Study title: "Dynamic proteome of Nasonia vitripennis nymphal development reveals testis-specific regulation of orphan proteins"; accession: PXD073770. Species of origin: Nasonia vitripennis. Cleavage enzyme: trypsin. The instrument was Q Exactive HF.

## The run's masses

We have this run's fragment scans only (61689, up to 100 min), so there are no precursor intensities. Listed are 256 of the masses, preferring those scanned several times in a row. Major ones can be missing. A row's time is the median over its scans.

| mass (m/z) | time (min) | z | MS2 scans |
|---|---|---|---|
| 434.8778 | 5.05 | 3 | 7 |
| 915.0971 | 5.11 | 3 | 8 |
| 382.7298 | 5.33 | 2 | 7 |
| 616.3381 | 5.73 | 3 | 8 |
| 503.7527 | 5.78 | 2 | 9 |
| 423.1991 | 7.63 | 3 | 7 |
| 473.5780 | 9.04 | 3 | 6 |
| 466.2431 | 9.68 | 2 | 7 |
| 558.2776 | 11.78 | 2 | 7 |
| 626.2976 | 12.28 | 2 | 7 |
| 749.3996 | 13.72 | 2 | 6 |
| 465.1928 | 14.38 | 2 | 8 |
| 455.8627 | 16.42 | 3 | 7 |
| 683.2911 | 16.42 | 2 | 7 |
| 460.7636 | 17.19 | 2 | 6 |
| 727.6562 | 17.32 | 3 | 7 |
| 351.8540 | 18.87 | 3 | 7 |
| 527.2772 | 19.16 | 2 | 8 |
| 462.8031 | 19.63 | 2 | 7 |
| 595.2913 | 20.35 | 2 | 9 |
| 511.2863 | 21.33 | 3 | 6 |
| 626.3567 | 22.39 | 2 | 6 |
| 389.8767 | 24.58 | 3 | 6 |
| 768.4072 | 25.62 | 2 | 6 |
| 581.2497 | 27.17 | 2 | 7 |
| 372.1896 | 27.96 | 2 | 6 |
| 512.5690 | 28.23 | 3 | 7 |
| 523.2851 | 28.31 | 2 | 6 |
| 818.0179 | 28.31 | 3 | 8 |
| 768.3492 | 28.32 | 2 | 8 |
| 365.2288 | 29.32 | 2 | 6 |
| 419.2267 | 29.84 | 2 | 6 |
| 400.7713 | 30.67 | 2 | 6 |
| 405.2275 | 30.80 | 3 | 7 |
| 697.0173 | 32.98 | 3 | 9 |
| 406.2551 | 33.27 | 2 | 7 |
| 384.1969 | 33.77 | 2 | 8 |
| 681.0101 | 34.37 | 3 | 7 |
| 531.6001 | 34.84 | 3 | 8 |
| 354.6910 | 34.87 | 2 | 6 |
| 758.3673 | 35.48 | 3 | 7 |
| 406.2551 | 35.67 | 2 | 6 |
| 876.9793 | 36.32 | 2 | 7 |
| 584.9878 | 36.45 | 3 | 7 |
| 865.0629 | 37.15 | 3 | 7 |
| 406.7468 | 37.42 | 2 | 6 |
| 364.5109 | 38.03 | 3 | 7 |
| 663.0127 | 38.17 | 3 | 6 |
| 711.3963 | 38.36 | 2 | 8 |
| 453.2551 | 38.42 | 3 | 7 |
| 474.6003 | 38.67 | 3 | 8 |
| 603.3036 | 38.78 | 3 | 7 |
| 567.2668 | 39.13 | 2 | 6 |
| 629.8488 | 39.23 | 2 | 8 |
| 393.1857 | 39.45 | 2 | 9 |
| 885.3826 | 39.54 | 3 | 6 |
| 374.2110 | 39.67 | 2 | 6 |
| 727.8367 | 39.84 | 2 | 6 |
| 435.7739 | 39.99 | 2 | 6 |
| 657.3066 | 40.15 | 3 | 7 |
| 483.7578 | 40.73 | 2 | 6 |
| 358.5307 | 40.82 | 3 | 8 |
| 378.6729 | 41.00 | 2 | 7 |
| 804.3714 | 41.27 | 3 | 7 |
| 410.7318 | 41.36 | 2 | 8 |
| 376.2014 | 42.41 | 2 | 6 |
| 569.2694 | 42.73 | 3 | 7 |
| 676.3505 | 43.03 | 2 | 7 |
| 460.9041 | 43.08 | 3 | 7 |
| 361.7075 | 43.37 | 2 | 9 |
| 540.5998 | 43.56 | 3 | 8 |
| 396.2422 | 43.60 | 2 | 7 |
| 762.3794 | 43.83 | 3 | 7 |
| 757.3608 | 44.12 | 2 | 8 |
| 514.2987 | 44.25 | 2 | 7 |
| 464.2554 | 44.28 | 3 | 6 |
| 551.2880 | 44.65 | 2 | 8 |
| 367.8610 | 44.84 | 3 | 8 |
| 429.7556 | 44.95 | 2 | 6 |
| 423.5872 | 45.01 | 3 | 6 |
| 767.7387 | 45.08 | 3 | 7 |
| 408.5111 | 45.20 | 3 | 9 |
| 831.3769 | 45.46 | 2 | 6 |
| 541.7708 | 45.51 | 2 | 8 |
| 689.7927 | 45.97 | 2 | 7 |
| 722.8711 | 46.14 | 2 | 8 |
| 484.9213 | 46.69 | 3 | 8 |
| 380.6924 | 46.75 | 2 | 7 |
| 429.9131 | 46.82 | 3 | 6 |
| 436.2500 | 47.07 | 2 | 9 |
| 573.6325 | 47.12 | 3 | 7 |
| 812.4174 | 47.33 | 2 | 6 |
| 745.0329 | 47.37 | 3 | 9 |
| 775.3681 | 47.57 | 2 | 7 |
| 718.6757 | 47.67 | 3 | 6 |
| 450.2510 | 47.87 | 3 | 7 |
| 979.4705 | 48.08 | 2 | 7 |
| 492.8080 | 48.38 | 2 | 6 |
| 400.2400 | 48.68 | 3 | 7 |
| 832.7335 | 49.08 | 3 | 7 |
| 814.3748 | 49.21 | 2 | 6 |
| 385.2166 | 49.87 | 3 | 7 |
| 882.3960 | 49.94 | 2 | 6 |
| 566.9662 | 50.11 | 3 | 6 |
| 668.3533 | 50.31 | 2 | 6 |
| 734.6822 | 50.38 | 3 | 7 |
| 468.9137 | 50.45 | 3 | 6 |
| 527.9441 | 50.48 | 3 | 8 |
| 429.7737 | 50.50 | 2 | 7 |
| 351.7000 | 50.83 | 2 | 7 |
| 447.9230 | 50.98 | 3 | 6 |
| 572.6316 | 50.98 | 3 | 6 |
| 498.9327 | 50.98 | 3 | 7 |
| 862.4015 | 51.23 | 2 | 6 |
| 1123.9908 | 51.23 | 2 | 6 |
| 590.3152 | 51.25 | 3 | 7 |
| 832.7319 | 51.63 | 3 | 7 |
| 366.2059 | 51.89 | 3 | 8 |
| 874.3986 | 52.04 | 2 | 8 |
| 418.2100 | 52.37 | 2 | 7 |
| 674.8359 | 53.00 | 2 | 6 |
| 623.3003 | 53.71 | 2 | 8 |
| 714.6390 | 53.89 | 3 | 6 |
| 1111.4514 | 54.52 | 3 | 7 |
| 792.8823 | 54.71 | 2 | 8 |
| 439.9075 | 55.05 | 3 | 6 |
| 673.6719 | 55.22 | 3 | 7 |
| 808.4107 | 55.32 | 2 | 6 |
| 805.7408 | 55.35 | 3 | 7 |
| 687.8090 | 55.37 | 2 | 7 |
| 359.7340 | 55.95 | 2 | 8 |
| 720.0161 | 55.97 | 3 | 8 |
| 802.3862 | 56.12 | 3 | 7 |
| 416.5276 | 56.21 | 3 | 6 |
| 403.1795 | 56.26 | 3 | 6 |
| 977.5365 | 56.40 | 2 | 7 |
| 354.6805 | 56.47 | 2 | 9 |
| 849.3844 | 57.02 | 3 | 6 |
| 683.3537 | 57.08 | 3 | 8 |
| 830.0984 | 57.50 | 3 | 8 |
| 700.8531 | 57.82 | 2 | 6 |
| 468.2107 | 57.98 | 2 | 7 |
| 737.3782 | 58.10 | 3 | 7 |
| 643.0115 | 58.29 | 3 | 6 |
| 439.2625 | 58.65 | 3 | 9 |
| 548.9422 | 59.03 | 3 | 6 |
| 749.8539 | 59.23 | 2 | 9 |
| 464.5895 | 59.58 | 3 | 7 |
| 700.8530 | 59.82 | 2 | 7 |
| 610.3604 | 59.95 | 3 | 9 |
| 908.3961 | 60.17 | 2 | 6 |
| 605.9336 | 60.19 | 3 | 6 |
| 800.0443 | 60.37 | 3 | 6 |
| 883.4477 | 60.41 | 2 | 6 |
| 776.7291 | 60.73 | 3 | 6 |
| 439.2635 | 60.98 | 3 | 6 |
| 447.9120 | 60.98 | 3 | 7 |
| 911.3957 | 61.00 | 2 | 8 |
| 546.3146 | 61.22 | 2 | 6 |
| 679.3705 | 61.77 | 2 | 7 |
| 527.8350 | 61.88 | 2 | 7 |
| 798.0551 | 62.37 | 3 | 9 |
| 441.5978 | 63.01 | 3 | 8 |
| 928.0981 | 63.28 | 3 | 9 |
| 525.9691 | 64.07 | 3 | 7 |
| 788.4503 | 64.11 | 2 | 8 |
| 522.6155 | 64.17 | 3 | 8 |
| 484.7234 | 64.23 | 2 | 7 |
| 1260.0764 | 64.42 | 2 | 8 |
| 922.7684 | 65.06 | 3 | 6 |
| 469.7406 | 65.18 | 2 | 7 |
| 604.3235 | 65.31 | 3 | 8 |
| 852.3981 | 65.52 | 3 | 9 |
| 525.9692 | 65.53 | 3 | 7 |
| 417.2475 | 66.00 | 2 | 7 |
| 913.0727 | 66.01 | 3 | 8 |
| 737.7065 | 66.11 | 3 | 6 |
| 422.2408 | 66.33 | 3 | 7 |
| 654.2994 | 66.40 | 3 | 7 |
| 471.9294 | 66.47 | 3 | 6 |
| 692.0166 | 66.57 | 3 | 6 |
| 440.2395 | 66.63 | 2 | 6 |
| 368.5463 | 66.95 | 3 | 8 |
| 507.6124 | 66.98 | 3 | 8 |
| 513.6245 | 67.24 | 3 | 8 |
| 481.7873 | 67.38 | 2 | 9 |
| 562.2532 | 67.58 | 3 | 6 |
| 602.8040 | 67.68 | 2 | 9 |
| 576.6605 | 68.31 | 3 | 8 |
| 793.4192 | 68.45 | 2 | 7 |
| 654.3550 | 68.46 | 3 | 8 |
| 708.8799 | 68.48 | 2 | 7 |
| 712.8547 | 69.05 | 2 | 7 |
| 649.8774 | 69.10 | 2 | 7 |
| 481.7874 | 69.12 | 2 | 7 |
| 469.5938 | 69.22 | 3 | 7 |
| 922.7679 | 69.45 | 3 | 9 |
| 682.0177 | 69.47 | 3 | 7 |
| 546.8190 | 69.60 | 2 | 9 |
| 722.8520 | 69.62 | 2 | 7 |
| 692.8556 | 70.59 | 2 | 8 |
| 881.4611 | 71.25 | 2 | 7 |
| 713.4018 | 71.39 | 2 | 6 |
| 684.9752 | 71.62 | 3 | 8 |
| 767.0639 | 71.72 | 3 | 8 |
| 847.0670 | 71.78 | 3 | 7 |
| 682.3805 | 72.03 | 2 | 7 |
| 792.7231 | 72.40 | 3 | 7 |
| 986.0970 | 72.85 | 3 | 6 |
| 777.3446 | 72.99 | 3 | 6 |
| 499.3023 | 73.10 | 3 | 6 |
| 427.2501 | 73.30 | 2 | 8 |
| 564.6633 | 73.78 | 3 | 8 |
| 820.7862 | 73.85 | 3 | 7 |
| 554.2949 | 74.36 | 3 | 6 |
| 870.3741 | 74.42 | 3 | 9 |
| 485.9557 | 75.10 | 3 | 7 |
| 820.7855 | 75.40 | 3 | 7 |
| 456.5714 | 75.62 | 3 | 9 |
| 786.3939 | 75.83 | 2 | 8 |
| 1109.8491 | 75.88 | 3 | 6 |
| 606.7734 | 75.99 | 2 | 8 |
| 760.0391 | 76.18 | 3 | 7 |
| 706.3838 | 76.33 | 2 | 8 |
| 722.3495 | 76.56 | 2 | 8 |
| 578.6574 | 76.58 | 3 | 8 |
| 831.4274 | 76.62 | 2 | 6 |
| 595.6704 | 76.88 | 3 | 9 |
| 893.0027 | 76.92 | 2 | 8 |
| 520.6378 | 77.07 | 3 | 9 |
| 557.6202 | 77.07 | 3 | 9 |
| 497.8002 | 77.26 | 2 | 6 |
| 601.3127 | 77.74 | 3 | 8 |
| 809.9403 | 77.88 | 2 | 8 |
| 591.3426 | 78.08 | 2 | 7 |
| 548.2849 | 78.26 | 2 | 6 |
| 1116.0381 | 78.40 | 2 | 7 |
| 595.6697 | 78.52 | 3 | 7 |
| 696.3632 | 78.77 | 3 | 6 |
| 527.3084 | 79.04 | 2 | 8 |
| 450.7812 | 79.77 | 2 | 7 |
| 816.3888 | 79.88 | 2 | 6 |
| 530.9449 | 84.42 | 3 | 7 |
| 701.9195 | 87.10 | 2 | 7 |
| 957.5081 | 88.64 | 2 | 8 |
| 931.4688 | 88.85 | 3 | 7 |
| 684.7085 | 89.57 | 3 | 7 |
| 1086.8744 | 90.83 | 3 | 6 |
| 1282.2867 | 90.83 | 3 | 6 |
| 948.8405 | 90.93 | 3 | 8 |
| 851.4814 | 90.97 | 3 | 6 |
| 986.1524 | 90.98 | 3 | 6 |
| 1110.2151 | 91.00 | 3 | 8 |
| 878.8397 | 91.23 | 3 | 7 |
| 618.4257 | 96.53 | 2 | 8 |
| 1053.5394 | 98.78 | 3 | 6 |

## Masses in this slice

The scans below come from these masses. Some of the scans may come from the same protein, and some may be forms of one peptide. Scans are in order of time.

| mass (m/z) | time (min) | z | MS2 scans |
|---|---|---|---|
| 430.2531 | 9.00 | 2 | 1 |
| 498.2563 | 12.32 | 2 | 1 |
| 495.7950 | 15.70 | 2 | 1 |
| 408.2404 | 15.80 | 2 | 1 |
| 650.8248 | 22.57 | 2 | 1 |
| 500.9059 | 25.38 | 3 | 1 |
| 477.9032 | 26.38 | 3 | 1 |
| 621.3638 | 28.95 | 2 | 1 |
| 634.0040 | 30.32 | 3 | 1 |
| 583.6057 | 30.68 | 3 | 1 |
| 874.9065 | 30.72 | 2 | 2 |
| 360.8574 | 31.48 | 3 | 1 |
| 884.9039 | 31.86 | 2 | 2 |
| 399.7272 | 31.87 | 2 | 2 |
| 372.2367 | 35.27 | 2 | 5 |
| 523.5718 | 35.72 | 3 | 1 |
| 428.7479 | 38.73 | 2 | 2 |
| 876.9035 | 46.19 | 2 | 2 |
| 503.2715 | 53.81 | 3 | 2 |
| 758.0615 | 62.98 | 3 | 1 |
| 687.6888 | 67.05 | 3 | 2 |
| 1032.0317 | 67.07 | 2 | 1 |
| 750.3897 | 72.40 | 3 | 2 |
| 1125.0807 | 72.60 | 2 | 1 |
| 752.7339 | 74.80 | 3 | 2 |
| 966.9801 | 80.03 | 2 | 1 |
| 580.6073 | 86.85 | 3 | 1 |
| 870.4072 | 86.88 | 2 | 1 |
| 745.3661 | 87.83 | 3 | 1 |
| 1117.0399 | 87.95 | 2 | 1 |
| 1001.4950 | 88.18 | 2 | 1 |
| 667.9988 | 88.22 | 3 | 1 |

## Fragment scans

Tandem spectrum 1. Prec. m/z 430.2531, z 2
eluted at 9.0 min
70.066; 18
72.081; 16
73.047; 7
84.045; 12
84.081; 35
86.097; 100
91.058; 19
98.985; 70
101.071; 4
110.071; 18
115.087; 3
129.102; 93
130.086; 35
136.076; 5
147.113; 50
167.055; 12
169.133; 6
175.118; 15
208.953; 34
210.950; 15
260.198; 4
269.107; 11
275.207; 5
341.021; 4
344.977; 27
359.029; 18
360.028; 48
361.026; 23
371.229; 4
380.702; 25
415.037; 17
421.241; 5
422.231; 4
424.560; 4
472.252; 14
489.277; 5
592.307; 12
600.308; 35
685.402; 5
Suggested sequence: KTNQQLK (40%); or another sequence or form (60%)
Explained peaks: 86.097 = imm L/I, 129.102 = y_1-H2O, 147.113 = y_1, 130.086 = y_1-NH3, 600.308 = b_5, 84.081 = imm K-NH3, 472.252 = b_4, 84.045 = imm Q-NH3, 421.241 = precursor-H2O²⁺, 101.071 = imm Q, 371.229 = y_3-NH3, 260.198 = y_2

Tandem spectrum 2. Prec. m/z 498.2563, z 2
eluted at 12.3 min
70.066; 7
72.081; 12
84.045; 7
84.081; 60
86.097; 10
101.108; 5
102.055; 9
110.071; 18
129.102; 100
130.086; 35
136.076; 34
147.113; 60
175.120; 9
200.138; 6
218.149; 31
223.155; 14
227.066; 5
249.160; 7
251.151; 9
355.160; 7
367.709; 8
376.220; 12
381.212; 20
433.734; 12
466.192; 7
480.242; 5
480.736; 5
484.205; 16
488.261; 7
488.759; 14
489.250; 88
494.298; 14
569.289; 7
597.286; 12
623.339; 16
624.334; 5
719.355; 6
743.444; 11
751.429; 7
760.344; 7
Suggested sequence: EDKEIYAK (99%)
Explained peaks: 129.102 = y_1-H2O, 489.250 = precursor-H2O²⁺, 147.113 = y_1, 84.081 = imm K-NH3, 130.086 = y_1-NH3, 136.076 = imm Y, 218.149 = y_2, 381.212 = y_3, 484.205 = b_4-H2O, 623.339 = y_5, 494.298 = y_4, 597.286 = b_5-H2O, 376.220 = y_6²⁺, 433.734 = y_7²⁺, 86.097 = imm L/I, 102.055 = a_1, 367.709 = y_6-NH3²⁺, 751.429 = y_6, 760.344 = b_6-H2O, 84.045 = imm E-H2O, 355.160 = b_3-H2O, 200.138 = y_2-H2O, 101.108 = imm K, 227.066 = b_2-H2O

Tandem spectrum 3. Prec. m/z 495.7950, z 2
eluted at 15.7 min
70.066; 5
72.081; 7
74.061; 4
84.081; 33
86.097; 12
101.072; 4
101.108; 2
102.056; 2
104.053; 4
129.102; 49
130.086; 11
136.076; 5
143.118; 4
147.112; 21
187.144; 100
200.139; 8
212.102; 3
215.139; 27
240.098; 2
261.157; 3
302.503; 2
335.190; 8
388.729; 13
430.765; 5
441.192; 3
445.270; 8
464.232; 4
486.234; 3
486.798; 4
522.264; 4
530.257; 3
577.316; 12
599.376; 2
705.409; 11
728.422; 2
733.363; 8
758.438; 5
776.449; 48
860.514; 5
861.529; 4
Suggested sequence: TIAKLESTK (99%)
Explained peaks: 187.144 = a_2, 129.102 = y_1-H2O, 776.449 = y_7, 84.081 = imm K-NH3, 215.139 = b_2, 147.112 = y_1, 388.729 = y_7²⁺, 86.097 = imm L/I, 577.316 = y_5, 130.086 = y_1-NH3, 705.409 = y_6, 445.270 = y_8²⁺, 200.139 = internal AK, 335.190 = y_3, 758.438 = y_7-H2O, 464.232 = y_4, 74.061 = a_1, 102.056 = imm E, 101.108 = imm K

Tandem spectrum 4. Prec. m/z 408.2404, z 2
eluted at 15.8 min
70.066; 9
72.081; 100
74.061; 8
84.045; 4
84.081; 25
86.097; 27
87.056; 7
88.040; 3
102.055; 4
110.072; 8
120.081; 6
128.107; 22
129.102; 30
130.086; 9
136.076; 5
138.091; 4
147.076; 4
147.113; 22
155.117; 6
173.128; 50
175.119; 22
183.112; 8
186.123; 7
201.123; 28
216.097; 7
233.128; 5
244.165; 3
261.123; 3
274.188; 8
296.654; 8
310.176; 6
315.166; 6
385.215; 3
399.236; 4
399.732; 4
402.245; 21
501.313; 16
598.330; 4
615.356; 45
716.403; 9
Suggested sequence: VTNVQVR (99%)
Explained peaks: 72.081 = imm V, 173.128 = a_2, 615.356 = y_5, 201.123 = b_2, 175.119 = y_1, 402.245 = y_3, 501.313 = y_4, 716.403 = y_6, 274.188 = y_2, 74.061 = imm T, 183.112 = b_2-H2O, 216.097 = internal TN, 87.056 = imm N, 315.166 = b_3, 598.330 = y_5-NH3, 84.045 = imm Q-NH3, 399.236 = precursor-H2O²⁺, 385.215 = y_3-NH3

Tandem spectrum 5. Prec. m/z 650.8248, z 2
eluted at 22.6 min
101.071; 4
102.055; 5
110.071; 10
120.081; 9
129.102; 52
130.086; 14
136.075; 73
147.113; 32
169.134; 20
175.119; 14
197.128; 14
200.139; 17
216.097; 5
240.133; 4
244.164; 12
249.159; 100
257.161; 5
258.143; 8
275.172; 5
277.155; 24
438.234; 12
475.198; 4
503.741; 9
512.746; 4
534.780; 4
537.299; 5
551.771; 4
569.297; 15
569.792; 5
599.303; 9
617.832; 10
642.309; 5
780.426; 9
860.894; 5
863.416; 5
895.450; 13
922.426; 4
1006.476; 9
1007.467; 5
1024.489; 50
Suggested sequence: YIEDKDVYQK (99%)
Explained peaks: 249.159 = a_2, 136.075 = imm Y, 129.102 = y_1-H2O, 1024.489 = y_8, 147.113 = y_1, 277.155 = b_2, 569.297 = y_9²⁺, 130.086 = y_1-NH3, 895.450 = y_7, 438.234 = y_3, 1006.476 = y_8-H2O, 503.741 = y_8-H2O²⁺, 780.426 = y_6, 258.143 = y_2-NH3, 537.299 = y_4, 102.055 = imm E, 863.416 = b_7, 275.172 = y_2, 642.309 = precursor-NH3²⁺, 1007.467 = y_8-NH3, 257.161 = y_2-H2O, 512.746 = y_8²⁺, 101.071 = imm Q

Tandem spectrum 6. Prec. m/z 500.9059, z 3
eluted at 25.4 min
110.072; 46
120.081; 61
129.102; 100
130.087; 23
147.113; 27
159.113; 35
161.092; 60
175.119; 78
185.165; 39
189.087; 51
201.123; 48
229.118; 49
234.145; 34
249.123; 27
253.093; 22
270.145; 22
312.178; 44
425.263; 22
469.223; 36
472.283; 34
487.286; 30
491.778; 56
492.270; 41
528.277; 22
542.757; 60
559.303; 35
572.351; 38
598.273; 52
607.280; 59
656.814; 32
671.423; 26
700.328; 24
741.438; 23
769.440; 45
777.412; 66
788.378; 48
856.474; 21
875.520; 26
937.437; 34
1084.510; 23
Suggested sequence: TSVEFC[+57.0215]GGTHLHR (99%)
Explained peaks: 175.119 = y_1, 777.412 = y_7, 120.081 = imm F, 161.092 = a_2, 542.757 = y_9²⁺, 607.280 = y_10²⁺, 598.273 = y_10-H2O²⁺, 189.087 = b_2, 229.118 = internal VE, 201.123 = internal VE-CO, 110.072 = imm H, 312.178 = y_2, 469.223 = y_8²⁺, 937.437 = y_8, 656.814 = y_11²⁺, 700.328 = y_12²⁺, 1084.510 = y_9, 270.145 = b_3-H2O, 425.263 = y_3

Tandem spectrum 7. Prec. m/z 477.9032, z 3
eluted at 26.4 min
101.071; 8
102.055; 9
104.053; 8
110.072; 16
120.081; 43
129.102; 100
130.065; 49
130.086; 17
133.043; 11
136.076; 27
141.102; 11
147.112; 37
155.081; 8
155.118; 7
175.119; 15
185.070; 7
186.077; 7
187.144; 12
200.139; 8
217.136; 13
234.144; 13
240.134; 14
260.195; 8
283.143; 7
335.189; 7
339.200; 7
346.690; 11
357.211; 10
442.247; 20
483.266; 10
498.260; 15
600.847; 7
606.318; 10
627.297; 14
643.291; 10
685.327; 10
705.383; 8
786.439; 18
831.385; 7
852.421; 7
Suggested sequence: LKQAC[+57.0215]GFEYTSK (99%)
Explained peaks: 129.102 = y_1-H2O, 120.081 = imm F, 147.112 = y_1, 136.076 = imm Y, 130.086 = y_1-NH3, 627.297 = y_5, 234.144 = y_2, 133.043 = imm C(cam), 643.291 = b_11²⁺, 102.055 = imm E, 101.071 = imm Q, 335.189 = y_3, 831.385 = y_7

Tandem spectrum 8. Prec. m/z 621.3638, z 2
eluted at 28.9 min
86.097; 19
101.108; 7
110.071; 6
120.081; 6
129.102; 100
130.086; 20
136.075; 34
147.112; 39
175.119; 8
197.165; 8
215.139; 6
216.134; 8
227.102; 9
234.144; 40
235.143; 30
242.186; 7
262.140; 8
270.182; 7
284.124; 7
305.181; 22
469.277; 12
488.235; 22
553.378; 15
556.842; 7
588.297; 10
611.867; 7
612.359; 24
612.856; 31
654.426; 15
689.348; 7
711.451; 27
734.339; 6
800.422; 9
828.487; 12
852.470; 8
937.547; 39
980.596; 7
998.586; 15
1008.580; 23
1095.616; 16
Suggested sequence: RIVALTGPEASK (99%)
Explained peaks: 129.102 = y_1-H2O, 234.144 = y_2, 147.112 = y_1, 937.547 = b_9, 612.856 = precursor-NH3²⁺, 711.451 = b_7, 612.359 = precursor-H2O²⁺, 1008.580 = b_10, 305.181 = y_3, 130.086 = y_1-NH3, 86.097 = imm L/I, 1095.616 = b_11, 553.378 = b_5, 654.426 = b_6, 469.277 = b_9²⁺, 588.297 = y_6, 227.102 = internal PE, 216.134 = y_2-H2O, 284.124 = internal GPE, 101.108 = imm K, 689.348 = y_7, 215.139 = internal LT

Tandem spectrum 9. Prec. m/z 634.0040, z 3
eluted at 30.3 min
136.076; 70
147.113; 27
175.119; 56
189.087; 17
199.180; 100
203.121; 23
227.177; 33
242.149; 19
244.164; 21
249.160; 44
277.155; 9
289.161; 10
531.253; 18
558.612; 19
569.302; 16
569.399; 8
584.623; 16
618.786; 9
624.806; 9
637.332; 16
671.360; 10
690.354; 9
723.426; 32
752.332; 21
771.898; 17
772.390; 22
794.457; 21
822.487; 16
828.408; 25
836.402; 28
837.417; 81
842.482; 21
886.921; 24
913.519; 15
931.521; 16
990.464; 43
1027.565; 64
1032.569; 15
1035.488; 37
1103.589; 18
Suggested sequence: LIMSNHTATHALNHALR (99%)
Explained peaks: 199.180 = a_2, 837.417 = y_15²⁺, 175.119 = y_1, 227.177 = b_2, 723.426 = y_6, 828.408 = y_15-H2O²⁺, 794.457 = y_7, 558.612 = y_15³⁺, 771.898 = y_14²⁺, 931.521 = y_8, 1032.569 = y_9, 671.360 = y_12²⁺

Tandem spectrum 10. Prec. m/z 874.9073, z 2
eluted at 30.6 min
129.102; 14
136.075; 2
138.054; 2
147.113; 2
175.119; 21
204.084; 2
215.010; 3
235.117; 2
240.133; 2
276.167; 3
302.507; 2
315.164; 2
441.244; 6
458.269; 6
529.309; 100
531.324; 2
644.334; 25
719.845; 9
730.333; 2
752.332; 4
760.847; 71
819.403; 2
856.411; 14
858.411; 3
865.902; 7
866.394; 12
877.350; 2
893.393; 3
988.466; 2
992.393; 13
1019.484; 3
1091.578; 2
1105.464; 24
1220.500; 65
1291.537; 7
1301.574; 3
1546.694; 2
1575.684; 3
Suggested sequence: IDC[+57.0215]GQRYPDDAPSVR (99%)
Explained peaks: 529.309 = y_5, 760.847 = y_13²⁺, 1220.500 = b_10, 644.334 = y_6, 1105.464 = b_9, 175.119 = y_1, 856.411 = y_8, 866.394 = precursor-NH3²⁺, 865.902 = precursor-H2O²⁺, 1291.537 = b_11, 441.244 = y_4-NH3, 458.269 = y_4, 752.332 = y_13-NH3²⁺, 1019.484 = y_9, 893.393 = b_7, 730.333 = b_6, 136.075 = imm Y

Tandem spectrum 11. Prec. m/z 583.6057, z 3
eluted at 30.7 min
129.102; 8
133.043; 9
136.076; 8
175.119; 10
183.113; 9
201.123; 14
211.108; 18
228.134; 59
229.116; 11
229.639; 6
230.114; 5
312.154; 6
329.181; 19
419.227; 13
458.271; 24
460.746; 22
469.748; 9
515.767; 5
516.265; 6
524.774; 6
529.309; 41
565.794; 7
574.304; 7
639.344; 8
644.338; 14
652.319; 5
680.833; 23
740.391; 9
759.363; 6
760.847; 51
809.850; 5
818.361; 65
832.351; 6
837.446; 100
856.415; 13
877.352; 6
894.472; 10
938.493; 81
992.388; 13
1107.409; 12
The same neutral mass as scan 10, in a different charge state and at about the same time. The peaks in common include scan 10's y_1, y_4, y_5, y_6, y_8 and y_13²⁺.
Suggested sequence: IDC[+57.0215]GQRYPDDAPSVR (99%)
Explained peaks: 818.361 = y_14²⁺, 760.847 = y_13²⁺, 529.309 = y_5, 458.271 = y_4, 680.833 = y_12²⁺, 211.108 = b_2-H2O, 644.338 = y_6, 201.123 = a_2, 856.415 = y_8, 229.116 = b_2, 175.119 = y_1, 133.043 = imm C(cam), 136.076 = imm Y, 759.363 = y_7, 229.639 = y_4²⁺, 809.850 = y_14-NH3²⁺, 652.319 = y_11²⁺

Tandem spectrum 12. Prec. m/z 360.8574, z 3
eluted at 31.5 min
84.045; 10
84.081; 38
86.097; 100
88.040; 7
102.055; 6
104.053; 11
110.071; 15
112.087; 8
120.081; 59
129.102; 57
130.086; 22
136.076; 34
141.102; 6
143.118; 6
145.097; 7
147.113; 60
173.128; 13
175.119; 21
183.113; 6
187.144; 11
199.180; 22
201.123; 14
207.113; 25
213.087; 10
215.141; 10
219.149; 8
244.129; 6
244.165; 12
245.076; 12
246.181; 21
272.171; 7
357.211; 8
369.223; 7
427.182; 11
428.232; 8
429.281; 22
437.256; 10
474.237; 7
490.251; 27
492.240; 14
Suggested sequence: DKTFVDEVK (99%)
Explained peaks: 147.113 = y_1, 120.081 = imm F, 129.102 = y_1-H2O, 84.081 = imm K-NH3, 490.251 = y_4, 130.086 = y_1-NH3, 246.181 = y_2, 492.240 = b_4, 84.045 = imm E-H2O, 357.211 = y_3-H2O, 474.237 = b_4-H2O, 88.040 = a_1, 244.129 = b_2, 102.055 = imm E

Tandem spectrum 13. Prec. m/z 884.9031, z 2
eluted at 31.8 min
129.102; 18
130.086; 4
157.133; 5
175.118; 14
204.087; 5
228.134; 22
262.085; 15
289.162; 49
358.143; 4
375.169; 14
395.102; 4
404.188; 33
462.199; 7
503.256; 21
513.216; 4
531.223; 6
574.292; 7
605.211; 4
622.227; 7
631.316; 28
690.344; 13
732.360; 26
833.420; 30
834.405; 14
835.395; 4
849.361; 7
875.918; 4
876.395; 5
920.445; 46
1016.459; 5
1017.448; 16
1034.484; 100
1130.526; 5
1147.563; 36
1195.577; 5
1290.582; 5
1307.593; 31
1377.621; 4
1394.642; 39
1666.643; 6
Suggested sequence: INM[+15.9949]SC[+57.0215]INSTTGAVDNR (99%)
Explained peaks: 1034.484 = y_10, 289.162 = y_2, 920.445 = y_9, 1394.642 = y_13, 1147.563 = y_11, 404.188 = y_3, 1307.593 = y_12, 833.420 = y_8, 631.316 = y_6, 732.360 = y_7, 228.134 = b_2, 503.256 = y_4, 1017.448 = y_10-NH3, 262.085 = internal NM[+15.9949], 375.169 = b_3, 175.118 = y_1, 622.227 = b_5, 574.292 = y_5, 462.199 = b_4, 849.361 = b_7, 876.395 = precursor-NH3²⁺, 1130.526 = y_11-NH3, 1290.582 = y_12-NH3, 1016.459 = y_10-H2O, 605.211 = b_5-NH3, 395.102 = internal M[+15.9949]SC[+57.0215], 1377.621 = y_13-NH3, 358.143 = b_3-NH3

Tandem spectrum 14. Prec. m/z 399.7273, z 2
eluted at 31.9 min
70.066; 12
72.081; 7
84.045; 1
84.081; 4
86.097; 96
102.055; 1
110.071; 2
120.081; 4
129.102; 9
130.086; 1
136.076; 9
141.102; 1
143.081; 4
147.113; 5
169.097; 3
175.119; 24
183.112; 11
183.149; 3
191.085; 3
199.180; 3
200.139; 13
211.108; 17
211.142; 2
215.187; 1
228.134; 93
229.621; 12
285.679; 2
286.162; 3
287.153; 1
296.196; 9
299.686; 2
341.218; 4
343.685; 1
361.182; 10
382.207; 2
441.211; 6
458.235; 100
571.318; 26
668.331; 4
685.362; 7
Suggested sequence: LNLPADR (99%)
Explained peaks: 458.235 = y_4, 86.097 = imm L/I, 228.134 = b_2, 571.318 = y_5, 175.119 = y_1, 211.108 = b_2-NH3, 200.139 = a_2, 229.621 = y_4²⁺, 70.066 = imm P, 361.182 = y_3, 685.362 = y_6, 441.211 = y_4-NH3, 668.331 = y_6-NH3, 341.218 = b_3, 286.162 = y_5²⁺, 183.149 = internal LP-CO, 169.097 = internal PA, 211.142 = internal LP, 141.102 = internal PA-CO

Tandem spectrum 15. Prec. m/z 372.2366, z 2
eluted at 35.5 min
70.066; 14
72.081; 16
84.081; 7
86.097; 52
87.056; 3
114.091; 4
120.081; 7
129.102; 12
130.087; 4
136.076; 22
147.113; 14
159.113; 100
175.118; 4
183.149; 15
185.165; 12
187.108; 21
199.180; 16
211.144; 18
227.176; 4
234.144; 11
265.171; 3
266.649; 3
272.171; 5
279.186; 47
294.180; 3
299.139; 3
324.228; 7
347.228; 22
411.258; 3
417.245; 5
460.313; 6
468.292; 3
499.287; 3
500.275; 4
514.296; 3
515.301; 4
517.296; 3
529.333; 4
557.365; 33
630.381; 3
Suggested sequence: SVPILSK (98%)
Explained peaks: 159.113 = a_2, 86.097 = imm L/I, 279.186 = y_5²⁺, 557.365 = y_5, 347.228 = y_3, 187.108 = b_2, 211.144 = internal PI, 199.180 = internal IL-CO, 72.081 = imm V, 183.149 = internal PI-CO, 147.113 = y_1, 70.066 = imm P, 129.102 = y_1-H2O, 234.144 = y_2, 324.228 = internal PIL, 84.081 = imm K-NH3, 460.313 = y_4, 130.087 = y_1-NH3, 227.176 = internal IL, 411.258 = internal PILS

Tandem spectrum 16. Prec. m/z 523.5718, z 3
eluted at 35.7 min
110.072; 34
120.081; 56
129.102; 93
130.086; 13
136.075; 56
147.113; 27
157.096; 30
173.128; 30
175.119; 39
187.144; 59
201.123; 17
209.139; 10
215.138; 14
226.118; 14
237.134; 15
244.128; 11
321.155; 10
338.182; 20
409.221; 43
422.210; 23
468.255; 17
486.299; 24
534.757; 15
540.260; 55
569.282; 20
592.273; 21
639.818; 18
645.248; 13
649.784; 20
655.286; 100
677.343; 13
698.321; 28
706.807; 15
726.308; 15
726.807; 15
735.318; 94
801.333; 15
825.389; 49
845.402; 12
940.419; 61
Suggested sequence: VGNDDKDGIDMAYR (99%)
Explained peaks: 655.286 = y_5, 735.318 = y_13²⁺, 129.102 = a_2, 940.419 = y_8, 136.075 = imm Y, 540.260 = y_4, 825.389 = y_7, 409.221 = y_3, 175.119 = y_1, 157.096 = b_2, 592.273 = y_10²⁺, 338.182 = y_2, 649.784 = y_11²⁺, 801.333 = b_8, 706.807 = y_12²⁺, 534.757 = y_9²⁺, 726.807 = y_13-NH3²⁺, 726.308 = b_7-H2O, 244.128 = internal DK, 321.155 = y_2-NH3

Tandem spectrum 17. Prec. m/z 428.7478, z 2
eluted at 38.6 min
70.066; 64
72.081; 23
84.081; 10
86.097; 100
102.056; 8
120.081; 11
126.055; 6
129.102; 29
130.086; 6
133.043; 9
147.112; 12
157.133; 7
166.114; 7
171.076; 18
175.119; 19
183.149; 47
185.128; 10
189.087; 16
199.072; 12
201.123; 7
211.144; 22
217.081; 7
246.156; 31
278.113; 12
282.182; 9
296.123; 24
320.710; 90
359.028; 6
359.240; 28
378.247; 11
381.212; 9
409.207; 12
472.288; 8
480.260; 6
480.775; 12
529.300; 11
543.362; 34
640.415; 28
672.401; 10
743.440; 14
Suggested sequence: ESPLAIAR (99%)
Explained peaks: 86.097 = imm L/I, 320.710 = y_6²⁺, 70.066 = imm P, 183.149 = internal PL-CO, 543.362 = y_5, 246.156 = y_2, 359.240 = y_3, 640.415 = y_6, 296.123 = b_3-H2O, 211.144 = internal PL, 175.119 = y_1, 189.087 = a_2, 199.072 = b_2-H2O, 409.207 = b_4-H2O, 185.128 = internal LA, 282.182 = internal PLA, 102.056 = a_1, 217.081 = b_2, 157.133 = internal LA-CO

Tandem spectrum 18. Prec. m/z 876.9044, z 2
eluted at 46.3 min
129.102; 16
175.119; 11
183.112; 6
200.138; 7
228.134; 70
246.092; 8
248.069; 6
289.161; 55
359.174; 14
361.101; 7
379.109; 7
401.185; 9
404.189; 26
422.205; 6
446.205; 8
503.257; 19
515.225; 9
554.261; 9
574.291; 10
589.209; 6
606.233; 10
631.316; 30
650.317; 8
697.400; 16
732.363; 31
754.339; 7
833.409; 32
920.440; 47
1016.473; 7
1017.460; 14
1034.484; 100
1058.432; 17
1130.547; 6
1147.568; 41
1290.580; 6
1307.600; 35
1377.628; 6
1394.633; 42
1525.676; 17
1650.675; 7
Relative to scan 13, this peptide measures about 16.00 Da lighter. Shared peaks include that scan's y_6, y_7, y_8, y_9, y_10, y_11, y_12 and y_13. Shifted by that mass: scan 13's b_3 to 359.174, b_4 to 446.205, b_5 to 606.233.
Suggested sequence: INMSC[+57.0215]INSTTGAVDNR (99%)
Explained peaks: 1034.484 = y_10, 228.134 = b_2, 289.161 = y_2, 920.440 = y_9, 1394.633 = y_13, 1147.568 = y_11, 1307.600 = y_12, 833.409 = y_8, 732.363 = y_7, 631.316 = y_6, 404.189 = y_3, 503.257 = y_4, 1525.676 = y_14, 1017.460 = y_10-NH3, 359.174 = b_3, 175.119 = y_1, 606.233 = b_5, 574.291 = y_5, 446.205 = b_4, 246.092 = internal NM, 754.339 = y_14-H2O²⁺, 200.138 = a_2, 1016.473 = y_10-H2O, 361.101 = internal MSC[+57.0215]-H2O, 379.109 = internal MSC[+57.0215], 1290.580 = y_12-NH3, 248.069 = internal SC[+57.0215], 589.209 = b_5-NH3, 1130.547 = y_11-NH3

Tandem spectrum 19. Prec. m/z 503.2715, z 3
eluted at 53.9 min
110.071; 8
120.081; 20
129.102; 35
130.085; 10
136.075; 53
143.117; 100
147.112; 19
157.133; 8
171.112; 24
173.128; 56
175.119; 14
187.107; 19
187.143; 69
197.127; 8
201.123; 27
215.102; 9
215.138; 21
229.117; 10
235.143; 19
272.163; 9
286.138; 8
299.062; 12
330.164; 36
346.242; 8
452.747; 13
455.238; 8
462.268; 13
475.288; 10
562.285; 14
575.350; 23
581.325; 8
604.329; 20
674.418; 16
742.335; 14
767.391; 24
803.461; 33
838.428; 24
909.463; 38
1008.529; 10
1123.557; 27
Suggested sequence: GLTIDVAAYEEAKK (99%)
Explained peaks: 143.117 = a_2, 187.143 = internal LT-CO, 136.075 = imm Y, 909.463 = y_8, 330.164 = internal TID, 129.102 = y_1-H2O, 201.123 = internal ID-CO, 1123.557 = y_10, 838.428 = y_7, 767.391 = y_6, 171.112 = b_2, 215.138 = internal LT, 604.329 = y_5, 147.112 = y_1, 187.107 = internal DV-CO, 562.285 = y_10²⁺, 229.117 = internal ID, 475.288 = y_4, 1008.529 = y_9, 130.085 = y_1-NH3, 272.163 = b_3, 215.102 = internal DV, 581.325 = b_6-H2O, 286.138 = internal DVA, 197.127 = internal LT-H2O, 346.242 = y_3, 455.238 = y_8²⁺

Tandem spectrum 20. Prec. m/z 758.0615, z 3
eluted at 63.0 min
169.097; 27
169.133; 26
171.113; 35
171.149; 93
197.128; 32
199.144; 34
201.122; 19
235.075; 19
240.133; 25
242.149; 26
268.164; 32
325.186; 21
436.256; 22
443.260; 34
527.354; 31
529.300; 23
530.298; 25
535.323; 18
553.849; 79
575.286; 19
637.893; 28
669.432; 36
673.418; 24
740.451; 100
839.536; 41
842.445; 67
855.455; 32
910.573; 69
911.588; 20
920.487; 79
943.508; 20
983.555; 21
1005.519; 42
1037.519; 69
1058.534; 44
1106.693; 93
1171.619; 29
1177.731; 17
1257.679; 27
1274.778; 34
Suggested sequence: VVSM[+15.9949]GVTVEELEKDPLSPAGAK (90%)
Explained peaks: 171.149 = a_2, 920.487 = y_18²⁺, 1037.519 = y_20²⁺, 842.445 = y_16²⁺, 1005.519 = y_20-CH4SO²⁺, 199.144 = b_2, 443.260 = y_5, 268.164 = b_3-H2O, 855.455 = y_9, 530.298 = y_6, 983.555 = y_10, 201.122 = y_2-NH3
Probable co-eluting peptide: AVAPAPVAVAAAPAIVK [z=2] - 171.113 = b_2, 242.149 = b_3, 527.354 = y_5, 669.432 = y_7, 839.536 = y_9, 910.573 = y_10, 1106.693 = y_12, 1177.731 = y_13, 1274.778 = y_14

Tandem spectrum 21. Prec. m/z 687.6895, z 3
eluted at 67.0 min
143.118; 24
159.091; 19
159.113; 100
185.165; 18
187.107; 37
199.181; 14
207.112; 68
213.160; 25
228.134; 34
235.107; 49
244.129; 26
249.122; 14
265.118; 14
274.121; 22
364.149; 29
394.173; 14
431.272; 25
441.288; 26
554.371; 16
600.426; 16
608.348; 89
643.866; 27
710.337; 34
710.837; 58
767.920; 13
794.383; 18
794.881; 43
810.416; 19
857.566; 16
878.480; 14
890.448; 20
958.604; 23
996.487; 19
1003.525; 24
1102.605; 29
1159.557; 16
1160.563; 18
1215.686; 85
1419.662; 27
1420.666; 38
Suggested sequence: YAEYTFAPC[+57.0215]TGTVLALRK (90%)
Explained peaks: 608.348 = y_11²⁺, 1215.686 = y_11, 207.112 = a_2, 235.107 = b_2, 364.149 = b_3, 643.866 = y_12²⁺, 958.604 = y_9, 600.426 = y_5, 857.566 = y_8, 767.920 = y_14²⁺
Probable co-eluting peptide: SVGIDPAPYYWYTDQRK [z=3] - 187.107 = b_2, 244.129 = b_3, 431.272 = y_3, 810.416 = y_6, 996.487 = y_7, 1159.557 = y_8, 1419.662 = y_10

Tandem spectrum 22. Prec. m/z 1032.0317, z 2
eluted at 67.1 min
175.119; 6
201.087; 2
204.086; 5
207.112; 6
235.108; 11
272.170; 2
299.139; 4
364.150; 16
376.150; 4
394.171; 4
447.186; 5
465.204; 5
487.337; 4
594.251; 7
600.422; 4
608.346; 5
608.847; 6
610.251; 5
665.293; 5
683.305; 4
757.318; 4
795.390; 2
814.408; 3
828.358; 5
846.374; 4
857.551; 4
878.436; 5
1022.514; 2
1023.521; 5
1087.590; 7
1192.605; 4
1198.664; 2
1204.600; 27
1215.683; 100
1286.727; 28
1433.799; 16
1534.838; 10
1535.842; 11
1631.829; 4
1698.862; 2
Suggested sequence: YAEYTFAPC[+57.0215]TGTVLALRK picked at isotope +2 (99%)
Explained peaks: 1215.683 = y_11, 1286.727 = y_12, 364.150 = b_3, 1433.799 = y_13, 235.108 = b_2, 1535.842 = y_14 M+1, 1534.838 = y_14, 207.112 = a_2, 608.847 = y_11²⁺ M+1, 828.358 = b_7-H2O, 608.346 = y_11²⁺, 610.251 = b_5-H2O, 487.337 = y_4, 846.374 = b_7, 857.551 = y_8, 757.318 = b_6-H2O, 600.422 = y_5, 201.087 = internal AE, 1022.514 = precursor-NH3²⁺, 1198.664 = y_11-NH3

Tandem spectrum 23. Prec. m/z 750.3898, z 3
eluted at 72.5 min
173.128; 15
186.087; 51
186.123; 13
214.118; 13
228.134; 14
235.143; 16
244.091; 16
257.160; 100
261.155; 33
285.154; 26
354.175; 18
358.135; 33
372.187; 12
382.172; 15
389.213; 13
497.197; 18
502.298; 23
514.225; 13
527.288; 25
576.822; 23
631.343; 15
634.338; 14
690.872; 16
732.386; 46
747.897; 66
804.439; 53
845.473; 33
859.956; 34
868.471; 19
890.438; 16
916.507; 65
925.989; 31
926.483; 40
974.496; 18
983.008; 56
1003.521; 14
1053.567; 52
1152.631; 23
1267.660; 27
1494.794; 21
Suggested sequence: AGGVNDQINLDVHAITELQNK (99%)
Explained peaks: 257.160 = a_4, 747.897 = y_13²⁺, 916.507 = y_8, 983.008 = y_17²⁺, 804.439 = y_14²⁺, 1053.567 = y_9, 186.087 = b_3, 732.386 = y_6, 926.483 = y_16²⁺ M+1, 859.956 = y_15-NH3²⁺, 261.155 = y_2, 358.135 = internal NDQ, 845.473 = y_7, 925.989 = y_16²⁺, 1267.660 = y_11, 285.154 = b_4, 527.288 = y_9²⁺, 1152.631 = y_10, 502.298 = y_4, 576.822 = y_10²⁺, 1494.794 = y_13, 868.471 = y_15²⁺, 974.496 = y_17-NH3²⁺, 497.197 = b_6-NH3, 244.091 = internal DQ, 690.872 = y_12²⁺, 382.172 = b_5-NH3, 631.343 = y_5, 634.338 = y_11²⁺, 228.134 = internal IN, 389.213 = y_3, 514.225 = b_6, 186.123 = internal VN-CO, 214.118 = internal VN, 372.187 = y_3-NH3

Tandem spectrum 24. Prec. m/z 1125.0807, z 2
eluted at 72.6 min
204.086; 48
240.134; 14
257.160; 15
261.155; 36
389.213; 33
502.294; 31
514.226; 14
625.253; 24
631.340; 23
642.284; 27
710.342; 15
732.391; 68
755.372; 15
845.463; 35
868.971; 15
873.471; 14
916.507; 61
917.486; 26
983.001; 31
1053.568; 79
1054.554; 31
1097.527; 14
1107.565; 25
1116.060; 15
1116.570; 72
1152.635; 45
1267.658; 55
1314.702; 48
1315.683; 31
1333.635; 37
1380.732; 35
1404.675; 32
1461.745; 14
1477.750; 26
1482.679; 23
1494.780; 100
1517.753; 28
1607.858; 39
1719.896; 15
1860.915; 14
Same neutral mass as scan 23, at another charge and at about the same time. The peaks in common include scan 23's y_6, y_7, y_8, y_9, y_10, y_11, y_13 and y_17²⁺.
Suggested sequence: AGGVNDQINLDVHAITELQNK (99%)
Explained peaks: 1494.780 = y_13, 1053.568 = y_9, 1116.570 = precursor-NH3²⁺, 732.391 = y_6, 916.507 = y_8, 1267.658 = y_11, 1152.635 = y_10, 1607.858 = y_14, 1333.635 = b_13, 261.155 = y_2, 1380.732 = y_12, 845.463 = y_7, 389.213 = y_3, 1404.675 = b_14, 983.001 = y_17²⁺, 502.294 = y_4, 1517.753 = b_15, 642.284 = b_7, 1477.750 = y_13-NH3, 917.486 = y_16-NH3²⁺, 625.253 = b_7-NH3, 631.340 = y_5, 1116.060 = precursor-H2O²⁺, 755.372 = b_8, 1860.915 = b_18, 514.226 = b_6, 1097.527 = b_11

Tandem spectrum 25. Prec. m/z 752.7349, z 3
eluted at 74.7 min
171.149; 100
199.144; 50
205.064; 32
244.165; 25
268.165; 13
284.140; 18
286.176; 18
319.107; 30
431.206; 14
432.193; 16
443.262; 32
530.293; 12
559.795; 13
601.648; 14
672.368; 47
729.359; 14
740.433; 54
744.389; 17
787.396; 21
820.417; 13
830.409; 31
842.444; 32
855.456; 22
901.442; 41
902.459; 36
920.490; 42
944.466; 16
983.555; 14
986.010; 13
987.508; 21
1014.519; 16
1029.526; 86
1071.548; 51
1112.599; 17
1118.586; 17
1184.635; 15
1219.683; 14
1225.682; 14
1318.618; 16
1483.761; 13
Relative to scan 20, this peptide measures about 15.98 Da lighter. The peaks in common include that scan's b_2, y_5, y_6, y_9, y_10, y_16²⁺ and y_18²⁺. Shifted by that mass, divided by the ion's charge: that scan's y_20²⁺ to 1029.526.
Suggested sequence: VVSMGVTVEELEKDPLSPAGAK (99%)
Explained peaks: 171.149 = a_2, 1029.526 = y_20²⁺, 740.433 = y_8, 199.144 = b_2, 920.490 = y_18²⁺, 902.459 = b_9, 842.444 = y_16²⁺, 443.262 = y_5, 855.456 = y_9, 286.176 = b_3, 1112.599 = y_11, 1225.682 = y_12, 983.555 = y_10, 1483.761 = y_14, 986.010 = y_19²⁺, 268.165 = b_3-H2O, 530.293 = y_6

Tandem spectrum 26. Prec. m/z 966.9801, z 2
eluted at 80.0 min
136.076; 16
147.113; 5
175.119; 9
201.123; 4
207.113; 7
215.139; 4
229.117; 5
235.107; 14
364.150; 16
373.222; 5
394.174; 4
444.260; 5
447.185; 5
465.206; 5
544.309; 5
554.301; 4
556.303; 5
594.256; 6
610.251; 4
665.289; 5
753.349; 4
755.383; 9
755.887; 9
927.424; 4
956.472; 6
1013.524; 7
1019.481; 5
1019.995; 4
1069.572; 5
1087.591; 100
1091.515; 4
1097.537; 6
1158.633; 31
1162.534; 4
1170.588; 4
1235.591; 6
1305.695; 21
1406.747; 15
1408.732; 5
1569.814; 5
Compared with scan 21, this peptide measures about 128.10 Da lighter. Shared peaks include scan 21's b_2 and b_3. Shifted by that mass: scan 21's y_11 to 1087.591 (y_10 here).
Suggested sequence: YAEYTFAPC[+57.0215]TGTVLALR (90%)
Explained peaks: 1087.591 = y_10, 1158.633 = y_11, 1305.695 = y_12, 136.076 = imm Y, 364.150 = b_3, 1406.747 = y_13, 235.107 = b_2, 175.119 = y_1, 207.113 = a_2, 1069.572 = y_10-H2O, 1569.814 = y_14, 201.123 = internal TV, 610.251 = b_5-H2O

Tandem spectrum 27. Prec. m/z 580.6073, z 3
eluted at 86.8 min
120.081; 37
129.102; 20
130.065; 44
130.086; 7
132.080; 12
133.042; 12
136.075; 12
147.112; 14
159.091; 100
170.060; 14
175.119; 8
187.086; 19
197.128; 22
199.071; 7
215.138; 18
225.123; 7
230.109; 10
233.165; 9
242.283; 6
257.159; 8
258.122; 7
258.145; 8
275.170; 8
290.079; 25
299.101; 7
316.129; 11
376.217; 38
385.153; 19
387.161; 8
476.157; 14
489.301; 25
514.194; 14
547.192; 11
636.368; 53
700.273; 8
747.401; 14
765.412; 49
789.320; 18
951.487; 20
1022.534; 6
Suggested sequence: EIC[+57.0215]EWAWEFLTQK (99%)
Explained peaks: 159.091 = imm W, 636.368 = y_5, 765.412 = y_6, 376.217 = y_3, 120.081 = imm F, 290.079 = internal C[+57.0215]E, 489.301 = y_4, 951.487 = y_7, 129.102 = y_1-H2O, 385.153 = b_3-H2O, 215.138 = a_2, 789.320 = b_6, 476.157 = internal C[+57.0215]EW, 747.401 = y_6-H2O, 514.194 = b_4-H2O, 147.112 = y_1, 133.042 = imm C(cam), 316.129 = internal EW, 547.192 = internal C[+57.0215]EWA, 257.159 = y_2-H2O, 275.170 = y_2, 258.145 = y_2-NH3, 700.273 = b_5-H2O, 258.122 = internal WA, 225.123 = b_2-H2O, 130.086 = y_1-NH3, 1022.534 = y_8

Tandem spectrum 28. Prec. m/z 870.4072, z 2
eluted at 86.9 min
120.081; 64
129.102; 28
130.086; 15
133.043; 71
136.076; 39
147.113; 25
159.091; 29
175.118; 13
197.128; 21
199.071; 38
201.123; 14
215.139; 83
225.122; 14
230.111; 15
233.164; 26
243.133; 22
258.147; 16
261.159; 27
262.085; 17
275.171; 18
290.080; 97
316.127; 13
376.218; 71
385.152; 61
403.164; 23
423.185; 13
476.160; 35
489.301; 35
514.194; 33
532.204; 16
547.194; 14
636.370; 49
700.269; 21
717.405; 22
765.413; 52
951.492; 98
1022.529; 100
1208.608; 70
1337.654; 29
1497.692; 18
Same neutral mass as scan 27, at another charge and at about the same time. The peaks in common include scan 27's y_1, y_2, y_3, y_4, y_5, y_6, y_7 and y_8.
Suggested sequence: EIC[+57.0215]EWAWEFLTQK (99%)
Explained peaks: 1022.529 = y_8, 951.492 = y_7, 290.080 = internal C[+57.0215]E, 215.139 = a_2, 376.218 = y_3, 133.043 = imm C(cam), 1208.608 = y_9, 120.081 = imm F, 385.152 = b_3-H2O, 765.413 = y_6, 636.370 = y_5, 489.301 = y_4, 476.160 = internal C[+57.0215]EW, 514.194 = b_4-H2O, 1337.654 = y_10, 159.091 = imm W, 129.102 = y_1-H2O, 261.159 = internal FL, 233.164 = internal FL-CO, 147.113 = y_1, 403.164 = b_3, 243.133 = b_2, 700.269 = b_5-H2O, 275.171 = y_2, 1497.692 = y_11, 262.085 = internal C[+57.0215]E-CO, 532.204 = b_4, 258.147 = y_2-NH3, 230.111 = internal TQ, 130.086 = y_1-NH3, 225.122 = b_2-H2O, 547.194 = internal C[+57.0215]EWA, 316.127 = internal EW

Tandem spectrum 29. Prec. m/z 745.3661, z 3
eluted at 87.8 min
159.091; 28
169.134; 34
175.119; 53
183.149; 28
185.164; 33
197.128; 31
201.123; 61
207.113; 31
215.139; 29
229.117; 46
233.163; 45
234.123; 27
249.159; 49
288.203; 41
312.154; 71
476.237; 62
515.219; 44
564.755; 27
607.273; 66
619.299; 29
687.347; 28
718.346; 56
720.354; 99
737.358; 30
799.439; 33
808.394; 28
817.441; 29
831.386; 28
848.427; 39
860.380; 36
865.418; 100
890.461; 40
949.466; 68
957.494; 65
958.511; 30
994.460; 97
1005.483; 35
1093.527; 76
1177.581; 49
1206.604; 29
Suggested sequence: LYDTYGFPVDLTQLMAEEK picked at isotope +1 (90%)
Explained peaks: 720.354 = y_6, 312.154 = internal PVD, 949.466 = y_8, 607.273 = y_5, 476.237 = y_4, 249.159 = a_2, 1177.581 = y_10, 848.427 = y_7, 860.380 = b_7, 831.386 = y_7-NH3, 687.347 = y_12²⁺

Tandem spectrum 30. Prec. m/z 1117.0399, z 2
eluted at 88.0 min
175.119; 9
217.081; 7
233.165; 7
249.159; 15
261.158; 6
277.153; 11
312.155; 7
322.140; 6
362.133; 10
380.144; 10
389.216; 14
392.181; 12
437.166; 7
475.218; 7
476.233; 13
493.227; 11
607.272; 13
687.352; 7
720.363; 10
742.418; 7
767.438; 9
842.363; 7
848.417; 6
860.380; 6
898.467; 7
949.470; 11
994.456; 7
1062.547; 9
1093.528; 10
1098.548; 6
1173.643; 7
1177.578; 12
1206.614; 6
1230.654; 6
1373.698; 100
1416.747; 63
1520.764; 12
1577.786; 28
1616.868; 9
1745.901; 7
Suggested sequence: LYDTYGFPVDLTQLMAEEK (99%)
Explained peaks: 1373.698 = y_12, 1577.786 = y_14, 249.159 = a_2, 607.272 = y_5, 476.233 = y_4, 392.181 = b_3, 1520.764 = y_13, 1177.578 = y_10, 277.153 = b_2, 949.470 = y_8, 493.227 = b_4, 720.363 = y_6, 380.144 = internal YDT, 362.133 = internal YDT-H2O, 1062.547 = y_9, 475.218 = b_4-H2O, 312.155 = internal PVD, 687.352 = y_12²⁺, 437.166 = internal DTYG, 217.081 = internal DT, 848.417 = y_7, 860.380 = b_7, 322.140 = internal TYG

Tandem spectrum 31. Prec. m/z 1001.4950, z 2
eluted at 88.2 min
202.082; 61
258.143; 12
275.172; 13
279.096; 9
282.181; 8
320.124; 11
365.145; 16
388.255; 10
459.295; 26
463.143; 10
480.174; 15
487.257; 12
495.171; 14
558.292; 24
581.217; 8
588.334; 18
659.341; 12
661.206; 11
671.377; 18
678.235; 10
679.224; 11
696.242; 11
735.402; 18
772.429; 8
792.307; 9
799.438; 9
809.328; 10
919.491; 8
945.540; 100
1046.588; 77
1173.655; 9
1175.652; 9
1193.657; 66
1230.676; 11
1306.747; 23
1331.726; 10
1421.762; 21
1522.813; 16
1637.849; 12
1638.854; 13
Suggested sequence: SNYDTDLFTPLFEAIQK (99%)
Explained peaks: 945.540 = y_8, 1046.588 = y_9, 1193.657 = y_10, 202.082 = b_2, 459.295 = y_4, 558.292 = internal PLFEA, 1306.747 = y_11, 1421.762 = y_12, 588.334 = y_5, 671.377 = internal PLFEAI, 735.402 = y_6, 1522.813 = y_13, 365.145 = b_3, 480.174 = b_4, 495.171 = internal YDTD, 1638.854 = y_14 M+1, 275.172 = y_2, 258.143 = y_2-NH3, 487.257 = internal PLFE, 1637.849 = y_14, 679.224 = b_6-NH3, 696.242 = b_6, 463.143 = b_4-NH3, 809.328 = b_7, 388.255 = y_3, 678.235 = b_6-H2O, 279.096 = internal YD, 792.307 = b_7-NH3, 1175.652 = y_10-H2O, 581.217 = b_5

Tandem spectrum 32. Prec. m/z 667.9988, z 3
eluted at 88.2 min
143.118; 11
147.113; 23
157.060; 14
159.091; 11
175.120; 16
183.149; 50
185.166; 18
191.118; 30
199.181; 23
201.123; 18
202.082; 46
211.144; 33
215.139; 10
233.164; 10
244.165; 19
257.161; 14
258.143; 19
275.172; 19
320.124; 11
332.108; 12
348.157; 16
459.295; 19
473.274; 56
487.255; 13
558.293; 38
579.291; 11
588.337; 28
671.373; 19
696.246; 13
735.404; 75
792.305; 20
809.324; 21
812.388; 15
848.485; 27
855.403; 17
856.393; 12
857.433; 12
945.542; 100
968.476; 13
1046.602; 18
Same neutral mass as scan 31, in a different charge state and at about the same time. The peaks in common include scan 31's b_2, b_6, b_7, y_2, y_4, y_5, y_6 and y_8.
Suggested sequence: SNYDTDLFTPLFEAIQK (99%)
Explained peaks: 945.542 = y_8, 735.404 = y_6, 473.274 = y_8²⁺, 183.149 = internal PL-CO, 202.082 = b_2, 558.293 = internal PLFEA, 211.144 = internal PL, 588.337 = y_5, 848.485 = y_7, 147.113 = y_1, 809.324 = b_7, 792.305 = b_7-NH3, 275.172 = y_2, 459.295 = y_4, 671.373 = internal PLFEAI, 258.143 = y_2-NH3, 348.157 = internal FEA, 257.161 = y_2-H2O, 696.246 = b_6, 487.255 = internal PLFE, 332.108 = internal DTD

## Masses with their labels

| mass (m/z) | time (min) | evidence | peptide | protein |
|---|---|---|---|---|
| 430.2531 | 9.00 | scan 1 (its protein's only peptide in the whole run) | KTNQQLK (only a guess) | 33 kDa inner dynein arm light chain, axonemal (A0A7M7LLU5), if the peptide is right (rests on one peptide) |
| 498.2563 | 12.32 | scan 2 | EDKEIYAK | Alanine--tRNA ligase (A0A7M7QGL2) |
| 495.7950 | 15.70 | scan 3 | TIAKLESTK | Alanine--tRNA ligase (A0A7M7QGL2) |
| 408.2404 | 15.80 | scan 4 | VTNVQVR | Alanine--tRNA ligase (A0A7M7QGL2) |
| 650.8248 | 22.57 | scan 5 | YIEDKDVYQK | Cullin-1 (A0A7M7Q219) |
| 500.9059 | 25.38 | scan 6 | TSVEFC[+57.0215]GGTHLHR | Alanine--tRNA ligase (A0A7M7QGL2) |
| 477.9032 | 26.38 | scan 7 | LKQAC[+57.0215]GFEYTSK | Cullin-1 (A0A7M7Q219) |
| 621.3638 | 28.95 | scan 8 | RIVALTGPEASK | Alanine--tRNA ligase (A0A7M7QGL2) |
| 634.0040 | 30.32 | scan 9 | LIMSNHTATHALNHALR | Alanine--tRNA ligase (A0A7M7QGL2) |
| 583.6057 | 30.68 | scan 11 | IDC[+57.0215]GQRYPDDAPSVR | UBC core domain-containing protein (A0A7M7LMP9) |
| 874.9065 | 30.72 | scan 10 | IDC[+57.0215]GQRYPDDAPSVR | UBC core domain-containing protein (A0A7M7LMP9) |
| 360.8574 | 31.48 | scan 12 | DKTFVDEVK | Alanine--tRNA ligase (A0A7M7QGL2) |
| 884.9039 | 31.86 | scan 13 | INM[+15.9949]SC[+57.0215]INSTTGAVDNR | UBC core domain-containing protein (A0A7M7LMP9) |
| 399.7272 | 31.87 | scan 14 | LNLPADR | Alanine--tRNA ligase (A0A7M7QGL2) |
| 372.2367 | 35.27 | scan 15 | SVPILSK | UBC core domain-containing protein (A0A7M7LMP9) |
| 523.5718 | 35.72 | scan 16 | VGNDDKDGIDMAYR | Alanine--tRNA ligase (A0A7M7QGL2) |
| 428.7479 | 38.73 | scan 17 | ESPLAIAR | Alanine--tRNA ligase (A0A7M7QGL2) |
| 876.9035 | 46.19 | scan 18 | INMSC[+57.0215]INSTTGAVDNR | UBC core domain-containing protein (A0A7M7LMP9) |
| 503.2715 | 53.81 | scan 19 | GLTIDVAAYEEAKK | Alanine--tRNA ligase (A0A7M7QGL2) |
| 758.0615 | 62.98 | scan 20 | VVSM[+15.9949]GVTVEELEKDPLSPAGAK | Alanine--tRNA ligase (A0A7M7QGL2) |
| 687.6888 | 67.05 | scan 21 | YAEYTFAPC[+57.0215]TGTVLALRK | Alanine--tRNA ligase (A0A7M7QGL2) |
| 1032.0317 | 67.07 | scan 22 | YAEYTFAPC[+57.0215]TGTVLALRK picked at isotope +2 | Alanine--tRNA ligase (A0A7M7QGL2) |
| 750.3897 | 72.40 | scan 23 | AGGVNDQINLDVHAITELQNK | Alanine--tRNA ligase (A0A7M7QGL2) |
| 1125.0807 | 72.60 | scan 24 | AGGVNDQINLDVHAITELQNK | Alanine--tRNA ligase (A0A7M7QGL2) |
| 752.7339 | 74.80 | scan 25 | VVSMGVTVEELEKDPLSPAGAK | Alanine--tRNA ligase (A0A7M7QGL2) |
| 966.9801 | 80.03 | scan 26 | YAEYTFAPC[+57.0215]TGTVLALR | Alanine--tRNA ligase (A0A7M7QGL2) |
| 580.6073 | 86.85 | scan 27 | EIC[+57.0215]EWAWEFLTQK | Alanine--tRNA ligase (A0A7M7QGL2) |
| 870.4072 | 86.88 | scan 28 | EIC[+57.0215]EWAWEFLTQK | Alanine--tRNA ligase (A0A7M7QGL2) |
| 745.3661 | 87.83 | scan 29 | LYDTYGFPVDLTQLMAEEK picked at isotope +1 | Alanine--tRNA ligase (A0A7M7QGL2) |
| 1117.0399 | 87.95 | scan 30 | LYDTYGFPVDLTQLMAEEK | Alanine--tRNA ligase (A0A7M7QGL2) |
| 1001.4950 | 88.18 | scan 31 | SNYDTDLFTPLFEAIQK | Alanine--tRNA ligase (A0A7M7QGL2) |
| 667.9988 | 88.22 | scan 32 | SNYDTDLFTPLFEAIQK | Alanine--tRNA ligase (A0A7M7QGL2) |

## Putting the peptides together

- Scans 2, 3, 4, 6, 8, 9, 12, 14, 16, 17, 19, 20, 21, 22, 23, 24, 25, 26, 27, 28, 29, 30, 31 and 32: 18 peptides of Alanine--tRNA ligase (A0A7M7QGL2). These scans cover residues 112-131, 255-271, 282-295, 395-403, 413-445, 455-475, 496-522, 562-568, 600-616, 663-678, 697-731 and 752-763 of its 1180 residues.
- Scans 5 and 7: 2 peptides of Cullin-1 (A0A7M7Q219). These scans cover residues 457-466 and 494-505 of its 774 residues.
- Scans 10, 11, 13, 15 and 18: 3 peptides of UBC core domain-containing protein (100122032, A0A7M7LMP9). These scans cover residues 68-82 and 87-109 of its 144 residues.